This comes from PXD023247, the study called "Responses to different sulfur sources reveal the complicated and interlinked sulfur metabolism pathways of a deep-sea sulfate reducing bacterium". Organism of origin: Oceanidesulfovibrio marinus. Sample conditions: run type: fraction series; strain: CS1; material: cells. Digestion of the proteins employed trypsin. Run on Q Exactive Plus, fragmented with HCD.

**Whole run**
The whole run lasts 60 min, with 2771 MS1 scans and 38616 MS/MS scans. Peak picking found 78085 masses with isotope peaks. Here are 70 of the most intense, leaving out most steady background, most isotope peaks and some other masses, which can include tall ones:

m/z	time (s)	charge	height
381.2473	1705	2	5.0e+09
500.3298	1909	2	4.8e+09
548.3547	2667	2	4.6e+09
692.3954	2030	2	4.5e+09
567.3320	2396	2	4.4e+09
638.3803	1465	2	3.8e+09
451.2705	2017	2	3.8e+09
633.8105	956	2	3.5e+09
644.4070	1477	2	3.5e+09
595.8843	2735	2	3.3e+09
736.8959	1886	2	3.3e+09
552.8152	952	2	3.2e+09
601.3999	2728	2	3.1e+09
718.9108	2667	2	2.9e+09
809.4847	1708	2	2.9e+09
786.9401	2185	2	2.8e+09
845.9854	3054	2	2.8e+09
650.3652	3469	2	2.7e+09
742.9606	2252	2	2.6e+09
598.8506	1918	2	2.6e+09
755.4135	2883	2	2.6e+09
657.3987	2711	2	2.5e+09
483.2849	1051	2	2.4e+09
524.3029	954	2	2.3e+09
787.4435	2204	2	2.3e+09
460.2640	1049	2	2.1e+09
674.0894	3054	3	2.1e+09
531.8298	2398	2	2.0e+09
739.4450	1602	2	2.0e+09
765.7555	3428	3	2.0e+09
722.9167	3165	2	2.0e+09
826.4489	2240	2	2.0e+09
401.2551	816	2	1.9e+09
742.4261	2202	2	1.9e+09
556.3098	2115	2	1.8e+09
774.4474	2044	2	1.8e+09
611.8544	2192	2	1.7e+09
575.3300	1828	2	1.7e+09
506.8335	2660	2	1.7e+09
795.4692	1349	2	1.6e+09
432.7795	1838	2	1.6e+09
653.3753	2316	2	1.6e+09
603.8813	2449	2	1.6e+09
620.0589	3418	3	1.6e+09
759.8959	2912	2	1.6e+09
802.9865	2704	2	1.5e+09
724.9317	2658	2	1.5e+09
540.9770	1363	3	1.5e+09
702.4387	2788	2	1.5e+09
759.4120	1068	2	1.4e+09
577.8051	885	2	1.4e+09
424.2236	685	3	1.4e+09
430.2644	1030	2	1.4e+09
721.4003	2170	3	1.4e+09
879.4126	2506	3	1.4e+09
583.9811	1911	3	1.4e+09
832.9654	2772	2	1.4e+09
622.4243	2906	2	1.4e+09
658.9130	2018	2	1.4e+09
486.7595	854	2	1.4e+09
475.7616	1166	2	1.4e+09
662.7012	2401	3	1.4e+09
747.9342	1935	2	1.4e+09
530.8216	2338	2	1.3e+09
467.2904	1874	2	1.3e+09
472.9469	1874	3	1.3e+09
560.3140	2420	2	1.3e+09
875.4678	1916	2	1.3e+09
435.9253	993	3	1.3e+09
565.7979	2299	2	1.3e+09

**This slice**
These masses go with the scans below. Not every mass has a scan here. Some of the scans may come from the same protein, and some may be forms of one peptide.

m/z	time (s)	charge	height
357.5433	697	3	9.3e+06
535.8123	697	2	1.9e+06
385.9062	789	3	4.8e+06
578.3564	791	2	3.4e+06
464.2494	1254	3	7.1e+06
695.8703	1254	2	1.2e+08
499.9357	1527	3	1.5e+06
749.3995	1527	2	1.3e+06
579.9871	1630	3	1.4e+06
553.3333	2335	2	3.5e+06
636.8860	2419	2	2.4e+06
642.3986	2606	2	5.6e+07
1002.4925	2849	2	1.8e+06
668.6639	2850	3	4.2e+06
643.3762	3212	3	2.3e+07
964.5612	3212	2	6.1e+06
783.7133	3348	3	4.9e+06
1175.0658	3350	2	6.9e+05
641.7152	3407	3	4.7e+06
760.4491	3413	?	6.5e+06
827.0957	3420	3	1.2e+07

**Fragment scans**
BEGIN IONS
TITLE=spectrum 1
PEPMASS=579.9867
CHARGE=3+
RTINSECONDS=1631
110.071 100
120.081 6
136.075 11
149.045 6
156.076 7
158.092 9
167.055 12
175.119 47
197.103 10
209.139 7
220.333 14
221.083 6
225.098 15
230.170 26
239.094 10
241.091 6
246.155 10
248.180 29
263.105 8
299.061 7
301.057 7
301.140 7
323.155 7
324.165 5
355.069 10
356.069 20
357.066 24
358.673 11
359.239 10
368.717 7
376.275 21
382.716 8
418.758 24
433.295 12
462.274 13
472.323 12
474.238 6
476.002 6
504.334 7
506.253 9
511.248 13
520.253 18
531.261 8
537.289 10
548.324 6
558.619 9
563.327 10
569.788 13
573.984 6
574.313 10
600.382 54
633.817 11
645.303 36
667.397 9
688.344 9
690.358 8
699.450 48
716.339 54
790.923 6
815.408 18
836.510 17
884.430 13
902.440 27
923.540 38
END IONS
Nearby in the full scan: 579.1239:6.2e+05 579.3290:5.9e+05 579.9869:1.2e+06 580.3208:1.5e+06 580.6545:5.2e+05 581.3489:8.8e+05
Interpretation: [+229.1629]-DEGNAVSHVQLLAR (99%)
Protein: Phosphoenolpyruvate synthase (E8L03_10395, A0ABX6NGQ3)
Peak identities: 175.119 = y1, 246.155 = y2, 359.239 = y3, 472.323 = y4, 600.382 = y5, 699.450 = y6, 836.510 = y7, 418.758 = y7++, 923.540 = y8, 462.274 = y8++, 474.238 = b2, 531.261 = b3, 645.303 = b4, 716.339 = b5, 815.408 = b6, 902.440 = b7, 520.253 = b8++, 569.788 = b9++, 633.817 = b10++, 690.358 = b11++, 158.092 = y1-NH3, 884.430 = b7-H2O, 511.248 = b8-H2O++, 688.344 = a5, 573.984 = precursor-H2O+++, 574.313 = precursor-NH3+++, 197.103 = internal SH-CO, 225.098 = internal SH, 324.165 = internal VSH, 110.071 = immonium H, 230.170 = tag ion

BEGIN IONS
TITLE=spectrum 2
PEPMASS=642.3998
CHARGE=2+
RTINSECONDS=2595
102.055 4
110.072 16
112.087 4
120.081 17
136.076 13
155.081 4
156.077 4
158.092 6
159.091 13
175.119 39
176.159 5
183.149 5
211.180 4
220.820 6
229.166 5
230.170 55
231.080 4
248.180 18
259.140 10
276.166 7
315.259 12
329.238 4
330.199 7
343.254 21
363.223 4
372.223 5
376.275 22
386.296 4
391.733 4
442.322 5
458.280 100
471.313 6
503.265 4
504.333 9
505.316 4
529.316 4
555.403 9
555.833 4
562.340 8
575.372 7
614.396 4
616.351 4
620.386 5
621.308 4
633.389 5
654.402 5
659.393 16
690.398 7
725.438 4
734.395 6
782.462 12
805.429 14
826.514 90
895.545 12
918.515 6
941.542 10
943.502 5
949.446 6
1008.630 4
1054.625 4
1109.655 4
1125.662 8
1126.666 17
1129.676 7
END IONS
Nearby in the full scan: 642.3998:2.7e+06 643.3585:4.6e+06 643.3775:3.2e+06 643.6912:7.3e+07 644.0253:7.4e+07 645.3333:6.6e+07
Interpretation: [+229.1629]-LDPVAGIITR (99%)
Protein: Phosphoenolpyruvate synthase (E8L03_10395, A0ABX6NGQ3)
Peak identities: 175.119 = y1, 276.166 = y2, 826.514 = y8, 941.542 = y9, 343.254 = b1, 458.280 = b2, 654.402 = b4, 725.438 = b5, 782.462 = b6, 895.545 = b7, 1008.630 = b8, 158.092 = y1-NH3, 259.140 = y2-NH3, 372.223 = y3-NH3, 315.259 = a1, 633.389 = precursor-H2O++, 112.087 = immonium R-NH3, 230.170 = tag ion

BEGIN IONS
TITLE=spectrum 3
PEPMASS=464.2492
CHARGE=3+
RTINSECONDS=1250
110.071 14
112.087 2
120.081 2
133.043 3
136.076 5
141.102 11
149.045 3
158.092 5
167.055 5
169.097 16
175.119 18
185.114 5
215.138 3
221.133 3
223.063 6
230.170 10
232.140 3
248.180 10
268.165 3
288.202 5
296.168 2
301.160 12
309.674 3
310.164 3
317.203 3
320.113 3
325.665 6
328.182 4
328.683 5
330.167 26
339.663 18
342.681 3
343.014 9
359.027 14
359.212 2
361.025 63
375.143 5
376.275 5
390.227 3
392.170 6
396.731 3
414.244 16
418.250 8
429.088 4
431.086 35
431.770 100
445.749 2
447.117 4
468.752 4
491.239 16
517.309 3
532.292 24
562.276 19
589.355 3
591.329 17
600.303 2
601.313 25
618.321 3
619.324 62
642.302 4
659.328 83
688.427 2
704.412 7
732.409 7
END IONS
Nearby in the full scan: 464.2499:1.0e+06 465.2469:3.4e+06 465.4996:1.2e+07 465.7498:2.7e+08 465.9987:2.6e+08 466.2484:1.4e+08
Interpretation: [+229.1629]-STNSLPAVC[+57.0215]GR (99%)
Protein: Glutamate synthase (NADPH), homotetrameric (gltA, A0A6P1ZBI1)
Peak identities: 175.119 = y1, 232.140 = y2, 392.170 = y3, 491.239 = y4, 562.276 = y5, 659.328 = y6, 330.167 = y6++, 317.203 = b1, 418.250 = b2, 532.292 = b3, 619.324 = b4, 732.409 = b5, 158.092 = y1-NH3, 375.143 = y3-NH3, 642.302 = y6-NH3, 601.313 = b4-H2O, 591.329 = a4, 704.412 = a5, 141.102 = internal PA-CO, 169.097 = internal PA, 268.165 = internal PAV, 112.087 = immonium R-NH3, 133.043 = immonium C(cam), 230.170 = tag ion

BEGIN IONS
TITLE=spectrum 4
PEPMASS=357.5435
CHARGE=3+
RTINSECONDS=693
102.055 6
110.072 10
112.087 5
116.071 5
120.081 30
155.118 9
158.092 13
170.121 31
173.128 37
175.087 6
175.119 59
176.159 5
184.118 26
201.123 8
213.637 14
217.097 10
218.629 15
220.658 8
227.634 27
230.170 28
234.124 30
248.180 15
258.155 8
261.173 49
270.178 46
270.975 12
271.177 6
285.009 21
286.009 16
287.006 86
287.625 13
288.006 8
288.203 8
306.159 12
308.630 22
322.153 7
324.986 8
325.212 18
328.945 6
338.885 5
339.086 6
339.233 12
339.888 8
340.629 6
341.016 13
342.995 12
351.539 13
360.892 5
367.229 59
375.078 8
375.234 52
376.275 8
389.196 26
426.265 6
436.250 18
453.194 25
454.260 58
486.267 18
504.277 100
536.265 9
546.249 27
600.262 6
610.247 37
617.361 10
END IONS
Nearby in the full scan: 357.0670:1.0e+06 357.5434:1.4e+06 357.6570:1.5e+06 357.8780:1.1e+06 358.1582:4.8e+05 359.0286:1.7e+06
Interpretation: [+229.1629]-HSIESIR (99%)
Protein: Phosphoenolpyruvate synthase (E8L03_10395, A0ABX6NGQ3)
Peak identities: 175.119 = y1, 288.203 = y2, 375.234 = y3, 504.277 = y4, 617.361 = y5, 367.229 = b1, 184.118 = b1++, 454.260 = b2, 227.634 = b2++, 158.092 = y1-NH3, 271.177 = y2-NH3, 486.267 = y4-H2O, 436.250 = b2-H2O, 218.629 = b2-H2O++, 339.233 = a1, 426.265 = a2, 351.539 = precursor-H2O+++, 102.055 = immonium E, 110.072 = immonium H, 112.087 = immonium R-NH3, 230.170 = tag ion

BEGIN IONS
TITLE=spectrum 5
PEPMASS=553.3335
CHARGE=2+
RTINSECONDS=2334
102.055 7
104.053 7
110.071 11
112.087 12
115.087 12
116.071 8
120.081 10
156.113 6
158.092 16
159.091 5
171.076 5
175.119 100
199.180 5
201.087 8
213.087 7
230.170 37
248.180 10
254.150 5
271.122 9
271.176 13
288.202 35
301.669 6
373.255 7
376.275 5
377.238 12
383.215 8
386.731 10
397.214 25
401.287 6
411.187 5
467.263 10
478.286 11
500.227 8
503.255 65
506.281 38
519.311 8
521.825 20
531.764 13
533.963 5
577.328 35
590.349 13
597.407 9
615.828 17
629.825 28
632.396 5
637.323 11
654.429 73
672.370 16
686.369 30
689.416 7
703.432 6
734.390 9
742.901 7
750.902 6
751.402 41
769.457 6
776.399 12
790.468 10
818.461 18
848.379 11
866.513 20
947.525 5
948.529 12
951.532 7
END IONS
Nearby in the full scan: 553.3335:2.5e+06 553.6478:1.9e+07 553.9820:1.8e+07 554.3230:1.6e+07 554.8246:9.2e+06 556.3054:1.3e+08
Interpretation: [+229.1629]-AAFLGELR (98%)
Protein: Phosphoenolpyruvate synthase (E8L03_10395, A0ABX6NGQ3)
Peak identities: 175.119 = y1, 288.202 = y2, 519.311 = b3, 632.396 = b4, 689.416 = b5, 818.461 = b6, 158.092 = y1-NH3, 271.176 = y2-NH3, 790.468 = a6, 102.055 = immonium E, 112.087 = immonium R-NH3, 120.081 = immonium F, 230.170 = tag ion

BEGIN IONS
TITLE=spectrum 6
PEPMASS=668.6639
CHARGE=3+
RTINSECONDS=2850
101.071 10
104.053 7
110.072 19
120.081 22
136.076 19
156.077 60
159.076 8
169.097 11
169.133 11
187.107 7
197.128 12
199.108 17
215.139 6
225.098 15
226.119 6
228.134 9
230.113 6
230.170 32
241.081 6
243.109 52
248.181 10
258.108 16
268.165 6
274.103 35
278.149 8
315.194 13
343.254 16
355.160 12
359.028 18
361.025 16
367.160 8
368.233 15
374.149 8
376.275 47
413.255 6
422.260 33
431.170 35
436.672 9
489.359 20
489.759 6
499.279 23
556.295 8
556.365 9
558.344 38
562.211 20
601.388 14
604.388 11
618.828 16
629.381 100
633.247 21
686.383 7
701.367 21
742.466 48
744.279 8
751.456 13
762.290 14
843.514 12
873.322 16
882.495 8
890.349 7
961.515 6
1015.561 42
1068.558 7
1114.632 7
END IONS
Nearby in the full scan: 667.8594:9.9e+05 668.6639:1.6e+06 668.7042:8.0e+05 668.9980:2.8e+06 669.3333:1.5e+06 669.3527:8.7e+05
Interpretation: [+229.1629]-LTNALTGDVQEAMGMSH (99%)
Protein: Phosphoenolpyruvate synthase (E8L03_10395, A0ABX6NGQ3)
Peak identities: 156.077 = y1, 243.109 = y2, 374.149 = y3, 431.170 = y4, 562.211 = y5, 633.247 = y6, 762.290 = y7, 890.349 = y8, 343.254 = b1, 558.344 = b3, 629.381 = b4, 742.466 = b5, 843.514 = b6, 1015.561 = b8, 1114.632 = b9, 225.098 = y2-H2O, 744.279 = y7-H2O, 873.322 = y8-NH3, 436.672 = y8-H2O++, 601.388 = a4, 159.076 = internal TG, 197.128 = internal LT-H2O, 215.139 = internal LT, 228.134 = internal VQ, 230.113 = internal QE-CO, 258.108 = internal QE, 274.103 = internal TGD, 101.071 = immonium Q, 104.053 = immonium M, 110.072 = immonium H, 230.170 = tag ion

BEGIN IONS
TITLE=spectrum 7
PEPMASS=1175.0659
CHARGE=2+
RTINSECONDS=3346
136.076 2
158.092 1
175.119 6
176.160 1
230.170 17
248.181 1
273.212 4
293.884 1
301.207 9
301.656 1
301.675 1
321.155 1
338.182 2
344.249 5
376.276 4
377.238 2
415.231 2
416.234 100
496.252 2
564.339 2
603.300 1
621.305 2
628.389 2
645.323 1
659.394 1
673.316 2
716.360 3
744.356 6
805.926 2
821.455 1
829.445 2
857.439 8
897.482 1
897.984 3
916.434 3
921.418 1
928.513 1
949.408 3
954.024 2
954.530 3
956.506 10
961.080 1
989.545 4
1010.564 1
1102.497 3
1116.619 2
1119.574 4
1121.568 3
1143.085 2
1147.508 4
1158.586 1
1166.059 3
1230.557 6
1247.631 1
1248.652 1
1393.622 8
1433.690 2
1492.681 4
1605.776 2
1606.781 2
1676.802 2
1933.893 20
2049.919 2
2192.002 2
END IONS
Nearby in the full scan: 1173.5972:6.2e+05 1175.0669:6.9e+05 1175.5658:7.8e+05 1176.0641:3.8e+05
Interpretation: [+229.1629]-ADPC[+57.0215]ALVYGAGELFC[+57.0215]SAYR (99%)
Protein: Phosphoenolpyruvate synthase (E8L03_10395, A0ABX6NGQ3)
Peak identities: 175.119 = y1, 338.182 = y2, 496.252 = y4, 916.434 = y7, 1102.497 = y9, 1230.557 = y11, 1393.622 = y12, 1492.681 = y13, 1605.776 = y14, 1676.802 = y15, 1933.893 = y17, 301.207 = b1, 416.234 = b2, 673.316 = b4, 744.356 = b5, 857.439 = b6, 956.506 = b7, 1119.574 = b8, 1247.631 = b10, 1433.690 = b12, 158.092 = y1-NH3, 321.155 = y2-NH3, 1158.586 = b9-H2O, 273.212 = a1, 645.323 = a4, 716.360 = a5, 829.445 = a6, 928.513 = a7, 1166.059 = precursor-H2O++, 136.076 = immonium Y, 230.170 = tag ion, 1606.781 = y14 isotope

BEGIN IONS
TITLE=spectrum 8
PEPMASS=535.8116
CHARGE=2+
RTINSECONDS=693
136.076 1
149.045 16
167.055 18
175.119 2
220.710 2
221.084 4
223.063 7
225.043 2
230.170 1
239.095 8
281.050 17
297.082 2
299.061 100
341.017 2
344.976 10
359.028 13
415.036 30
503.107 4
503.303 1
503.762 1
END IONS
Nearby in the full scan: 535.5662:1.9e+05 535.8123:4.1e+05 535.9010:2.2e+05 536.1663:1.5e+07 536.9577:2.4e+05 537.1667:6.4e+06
Interpretation: [+229.1629]-HSIESIR (60%); or something unlisted (40%)
Protein: Phosphoenolpyruvate synthase (E8L03_10395, A0ABX6NGQ3), if the peptide is right
Peak identities: 175.119 = y1, 230.170 = tag ion

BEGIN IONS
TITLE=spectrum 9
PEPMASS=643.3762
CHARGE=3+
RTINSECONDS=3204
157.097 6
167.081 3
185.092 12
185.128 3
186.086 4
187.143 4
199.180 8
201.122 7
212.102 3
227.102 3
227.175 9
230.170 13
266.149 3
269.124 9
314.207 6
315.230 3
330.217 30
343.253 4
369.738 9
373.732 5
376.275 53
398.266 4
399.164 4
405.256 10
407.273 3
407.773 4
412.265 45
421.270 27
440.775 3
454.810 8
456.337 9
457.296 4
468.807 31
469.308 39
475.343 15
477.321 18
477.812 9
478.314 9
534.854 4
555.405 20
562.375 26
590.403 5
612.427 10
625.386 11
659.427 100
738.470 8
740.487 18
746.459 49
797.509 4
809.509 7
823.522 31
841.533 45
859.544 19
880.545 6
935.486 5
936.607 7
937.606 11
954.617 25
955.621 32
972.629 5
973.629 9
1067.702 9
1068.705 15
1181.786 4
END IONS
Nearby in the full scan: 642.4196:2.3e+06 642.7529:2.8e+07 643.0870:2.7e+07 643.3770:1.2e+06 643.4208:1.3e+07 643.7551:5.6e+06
Interpretation: [+229.1629]-NLPALAALDDDLTK[+229.1629] (90%)
Protein: Phosphoenolpyruvate synthase (E8L03_10395, A0ABX6NGQ3)
Peak identities: 376.275 = y1, 477.321 = y2, 590.403 = y3, 935.486 = y6, 457.296 = b2, 625.386 = b4, 738.470 = b5, 809.509 = b6, 880.545 = b7, 230.170 = tag ion

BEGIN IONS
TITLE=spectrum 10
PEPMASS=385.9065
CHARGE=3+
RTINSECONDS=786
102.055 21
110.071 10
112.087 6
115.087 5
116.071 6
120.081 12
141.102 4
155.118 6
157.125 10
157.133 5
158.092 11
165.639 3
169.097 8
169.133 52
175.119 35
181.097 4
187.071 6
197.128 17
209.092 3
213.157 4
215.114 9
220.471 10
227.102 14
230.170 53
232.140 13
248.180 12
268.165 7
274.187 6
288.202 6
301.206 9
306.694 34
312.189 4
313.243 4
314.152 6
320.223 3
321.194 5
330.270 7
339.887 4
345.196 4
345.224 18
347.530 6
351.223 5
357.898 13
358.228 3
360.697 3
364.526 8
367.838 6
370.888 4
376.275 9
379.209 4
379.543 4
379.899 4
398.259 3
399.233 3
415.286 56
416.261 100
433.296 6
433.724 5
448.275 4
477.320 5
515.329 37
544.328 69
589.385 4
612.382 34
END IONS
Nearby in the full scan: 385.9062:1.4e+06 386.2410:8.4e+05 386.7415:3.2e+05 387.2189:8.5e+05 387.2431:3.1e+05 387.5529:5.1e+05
Interpretation: K[+229.1629]GEPVAIGR (95%)
Protein: Glutamate synthase (NADPH), homotetrameric (gltA, A0A6P1ZBI1)
Peak identities: 175.119 = y1, 232.140 = y2, 345.224 = y3, 416.261 = y4, 515.329 = y5, 612.382 = y6, 306.694 = y6++, 415.286 = b2, 544.328 = b3, 321.194 = b4++, 158.092 = y1-NH3, 215.114 = y2-NH3, 399.233 = y4-NH3, 398.259 = b2-NH3, 312.189 = b4-H2O++, 330.270 = a1, 379.899 = precursor-H2O+++, 169.133 = internal PV-CO, 187.071 = internal GE, 197.128 = internal PV, 209.092 = internal EP-H2O, 227.102 = internal EP, 268.165 = internal PVA, 102.055 = immonium E, 112.087 = immonium R-NH3, 230.170 = tag ion

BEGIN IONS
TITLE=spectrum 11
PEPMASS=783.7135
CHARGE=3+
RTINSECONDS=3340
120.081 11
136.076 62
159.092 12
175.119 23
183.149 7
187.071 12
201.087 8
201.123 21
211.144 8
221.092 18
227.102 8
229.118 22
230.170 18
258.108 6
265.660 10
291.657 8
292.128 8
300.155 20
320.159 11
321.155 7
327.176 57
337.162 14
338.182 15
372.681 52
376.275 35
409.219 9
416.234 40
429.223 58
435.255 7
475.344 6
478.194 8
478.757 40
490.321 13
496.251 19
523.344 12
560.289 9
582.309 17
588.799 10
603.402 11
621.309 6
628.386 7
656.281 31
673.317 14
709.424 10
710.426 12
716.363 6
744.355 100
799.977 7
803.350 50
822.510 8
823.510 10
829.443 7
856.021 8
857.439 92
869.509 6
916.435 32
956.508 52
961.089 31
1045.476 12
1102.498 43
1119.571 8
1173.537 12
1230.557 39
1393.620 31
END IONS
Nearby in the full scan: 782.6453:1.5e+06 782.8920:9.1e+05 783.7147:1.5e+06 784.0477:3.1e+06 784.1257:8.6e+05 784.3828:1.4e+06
Same neutral mass as scan 7, at another charge and at about the same time. Shared peaks include that scan's b8, y1, y2, y4, y7, y9, y11 and y12.
Interpretation: [+229.1629]-ADPC[+57.0215]ALVYGAGELFC[+57.0215]SAYR (99%)
Protein: Phosphoenolpyruvate synthase (E8L03_10395, A0ABX6NGQ3)
Peak identities: 175.119 = y1, 338.182 = y2, 409.219 = y3, 496.251 = y4, 656.281 = y5, 803.350 = y6, 916.435 = y7, 1045.476 = y8, 1102.498 = y9, 1173.537 = y10, 1230.557 = y11, 1393.620 = y12, 416.234 = b2, 673.317 = b4, 744.355 = b5, 857.439 = b6, 956.508 = b7, 1119.571 = b8, 321.155 = y2-NH3, 716.363 = a5, 829.443 = a6, 187.071 = internal GE, 221.092 = internal YG, 258.108 = internal AGE, 292.128 = internal YGA, 300.155 = internal GEL, 320.159 = internal VYG, 120.081 = immonium F, 136.076 = immonium Y, 230.170 = tag ion

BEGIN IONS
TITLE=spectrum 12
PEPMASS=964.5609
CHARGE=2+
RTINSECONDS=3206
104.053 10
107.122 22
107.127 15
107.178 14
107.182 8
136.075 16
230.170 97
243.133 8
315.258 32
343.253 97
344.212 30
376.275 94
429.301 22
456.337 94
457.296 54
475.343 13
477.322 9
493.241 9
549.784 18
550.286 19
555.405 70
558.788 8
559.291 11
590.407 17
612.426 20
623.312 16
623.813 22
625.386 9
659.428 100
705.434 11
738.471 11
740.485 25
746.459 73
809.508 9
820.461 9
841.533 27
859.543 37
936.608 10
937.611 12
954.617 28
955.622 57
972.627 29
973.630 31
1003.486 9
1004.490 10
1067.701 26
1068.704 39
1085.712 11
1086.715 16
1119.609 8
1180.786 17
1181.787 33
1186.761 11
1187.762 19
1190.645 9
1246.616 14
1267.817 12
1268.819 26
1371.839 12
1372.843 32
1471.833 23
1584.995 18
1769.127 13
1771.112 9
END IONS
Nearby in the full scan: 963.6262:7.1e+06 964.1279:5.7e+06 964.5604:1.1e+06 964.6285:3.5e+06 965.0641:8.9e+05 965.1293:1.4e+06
Same neutral mass as scan 9, at another charge and at about the same time. Shared peaks include that scan's b2, b4, b5, b6, y1, y2 and y3.
Interpretation: [+229.1629]-NLPALAALDDDLTK[+229.1629] (99%)
Protein: Phosphoenolpyruvate synthase (E8L03_10395, A0ABX6NGQ3)
Peak identities: 376.275 = y1, 477.322 = y2, 590.407 = y3, 705.434 = y4, 820.461 = y5, 1119.609 = y8, 1190.645 = y9, 344.212 = b1, 457.296 = b2, 625.386 = b4, 738.471 = b5, 809.508 = b6, 429.301 = a2, 230.170 = tag ion

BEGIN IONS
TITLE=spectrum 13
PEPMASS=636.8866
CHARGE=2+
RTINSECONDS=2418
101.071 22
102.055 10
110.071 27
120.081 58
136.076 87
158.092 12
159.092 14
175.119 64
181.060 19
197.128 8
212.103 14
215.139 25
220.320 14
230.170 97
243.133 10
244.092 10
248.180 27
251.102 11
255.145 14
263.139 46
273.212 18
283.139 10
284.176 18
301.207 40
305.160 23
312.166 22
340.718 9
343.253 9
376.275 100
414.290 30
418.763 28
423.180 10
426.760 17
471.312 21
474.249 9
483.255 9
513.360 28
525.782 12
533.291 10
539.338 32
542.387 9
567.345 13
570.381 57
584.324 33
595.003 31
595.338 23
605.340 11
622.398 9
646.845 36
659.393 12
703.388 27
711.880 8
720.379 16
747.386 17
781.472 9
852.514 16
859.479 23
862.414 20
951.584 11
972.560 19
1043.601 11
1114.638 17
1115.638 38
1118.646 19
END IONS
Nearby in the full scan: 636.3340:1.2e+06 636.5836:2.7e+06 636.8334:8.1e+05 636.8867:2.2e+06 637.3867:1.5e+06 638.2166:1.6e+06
Interpretation: [+229.1629]-ALGVPNAVFR (99%)
Protein: Phosphoenolpyruvate synthase (E8L03_10395, A0ABX6NGQ3)
Peak identities: 175.119 = y1, 703.388 = y6, 859.479 = y8, 972.560 = y9, 301.207 = b1, 414.290 = b2, 471.312 = b3, 570.381 = b4, 781.472 = b6, 852.514 = b7, 951.584 = b8, 158.092 = y1-NH3, 305.160 = y2-NH3, 273.212 = a1, 542.387 = a4, 283.139 = internal PNA, 120.081 = immonium F, 230.170 = tag ion

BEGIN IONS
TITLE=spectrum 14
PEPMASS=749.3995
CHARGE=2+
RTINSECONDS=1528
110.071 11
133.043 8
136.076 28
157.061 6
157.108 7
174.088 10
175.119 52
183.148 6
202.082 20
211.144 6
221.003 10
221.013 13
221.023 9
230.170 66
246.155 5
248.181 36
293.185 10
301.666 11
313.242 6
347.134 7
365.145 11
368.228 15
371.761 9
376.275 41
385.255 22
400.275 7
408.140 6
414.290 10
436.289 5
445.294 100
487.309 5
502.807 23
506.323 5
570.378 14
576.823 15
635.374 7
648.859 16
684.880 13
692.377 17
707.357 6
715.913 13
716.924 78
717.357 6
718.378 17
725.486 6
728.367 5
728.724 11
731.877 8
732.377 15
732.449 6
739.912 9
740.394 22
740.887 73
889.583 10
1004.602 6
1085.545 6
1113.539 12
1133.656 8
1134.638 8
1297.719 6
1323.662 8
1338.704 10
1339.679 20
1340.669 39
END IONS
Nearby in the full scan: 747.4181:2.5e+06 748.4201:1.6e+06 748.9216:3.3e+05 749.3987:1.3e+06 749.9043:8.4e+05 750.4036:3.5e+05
Interpretation: NSYEDFK[+229.1629]PLR (99%)
Protein: Phosphoenolpyruvate synthase (E8L03_10395, A0ABX6NGQ3)
Peak identities: 175.119 = y1, 385.255 = y3, 889.583 = y5, 445.294 = y5++, 1004.602 = y6, 502.807 = y6++, 1133.656 = y7, 648.859 = y8++, 692.377 = y9++, 202.082 = b2, 365.145 = b3, 1113.539 = b7, 157.108 = y1-H2O, 368.228 = y3-NH3, 725.486 = y4-NH3, 347.134 = b3-H2O, 174.088 = a2, 1085.545 = a7, 740.394 = precursor-H2O++, 740.887 = precursor-NH3++, 183.148 = internal PL-CO, 211.144 = internal PL, 408.140 = internal YED, 136.076 = immonium Y, 230.170 = tag ion

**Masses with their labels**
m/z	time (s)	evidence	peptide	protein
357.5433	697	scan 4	[+229.1629]-HSIESIR	Phosphoenolpyruvate synthase (A0ABX6NGQ3)
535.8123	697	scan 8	[+229.1629]-HSIESIR (uncertain)	Phosphoenolpyruvate synthase (A0ABX6NGQ3), if the peptide is right
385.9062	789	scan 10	K[+229.1629]GEPVAIGR	gltA
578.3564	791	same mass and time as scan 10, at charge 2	K[+229.1629]GEPVAIGR	gltA
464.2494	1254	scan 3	[+229.1629]-STNSLPAVC[+57.0215]GR	gltA
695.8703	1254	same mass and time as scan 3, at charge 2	[+229.1629]-STNSLPAVC[+57.0215]GR	gltA
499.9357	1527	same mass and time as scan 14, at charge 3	NSYEDFK[+229.1629]PLR	Phosphoenolpyruvate synthase (A0ABX6NGQ3)
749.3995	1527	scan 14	NSYEDFK[+229.1629]PLR	Phosphoenolpyruvate synthase (A0ABX6NGQ3)
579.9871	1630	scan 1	[+229.1629]-DEGNAVSHVQLLAR	Phosphoenolpyruvate synthase (A0ABX6NGQ3)
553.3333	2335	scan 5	[+229.1629]-AAFLGELR	Phosphoenolpyruvate synthase (A0ABX6NGQ3)
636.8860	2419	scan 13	[+229.1629]-ALGVPNAVFR	Phosphoenolpyruvate synthase (A0ABX6NGQ3)
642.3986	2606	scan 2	[+229.1629]-LDPVAGIITR	Phosphoenolpyruvate synthase (A0ABX6NGQ3)
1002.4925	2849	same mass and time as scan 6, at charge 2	[+229.1629]-LTNALTGDVQEAMGMSH	Phosphoenolpyruvate synthase (A0ABX6NGQ3)
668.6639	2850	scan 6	[+229.1629]-LTNALTGDVQEAMGMSH	Phosphoenolpyruvate synthase (A0ABX6NGQ3)
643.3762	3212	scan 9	[+229.1629]-NLPALAALDDDLTK[+229.1629]	Phosphoenolpyruvate synthase (A0ABX6NGQ3)
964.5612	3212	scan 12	[+229.1629]-NLPALAALDDDLTK[+229.1629]	Phosphoenolpyruvate synthase (A0ABX6NGQ3)
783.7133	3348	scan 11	[+229.1629]-ADPC[+57.0215]ALVYGAGELFC[+57.0215]SAYR	Phosphoenolpyruvate synthase (A0ABX6NGQ3)
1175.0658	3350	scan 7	[+229.1629]-ADPC[+57.0215]ALVYGAGELFC[+57.0215]SAYR	Phosphoenolpyruvate synthase (A0ABX6NGQ3)
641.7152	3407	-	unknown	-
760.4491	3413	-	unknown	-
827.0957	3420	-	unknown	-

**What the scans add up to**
- Scans 1, 2, 4, 5, 6, 7, 9, 11, 12, 13 and 14: 9 peptides of Phosphoenolpyruvate synthase (E8L03_10395, A0ABX6NGQ3). These scans cover residues 118-136, 259-268, 505-521, 568-601, 697-704, 786-792 and 1032-1045 of its 1060 residues. Scan 8 may belong here too.
- Scans 3 and 10: 2 peptides of Glutamate synthase (NADPH), homotetrameric (gltA, A0A6P1ZBI1). These scans cover residues 91-101 and 118-126 of its 483 residues.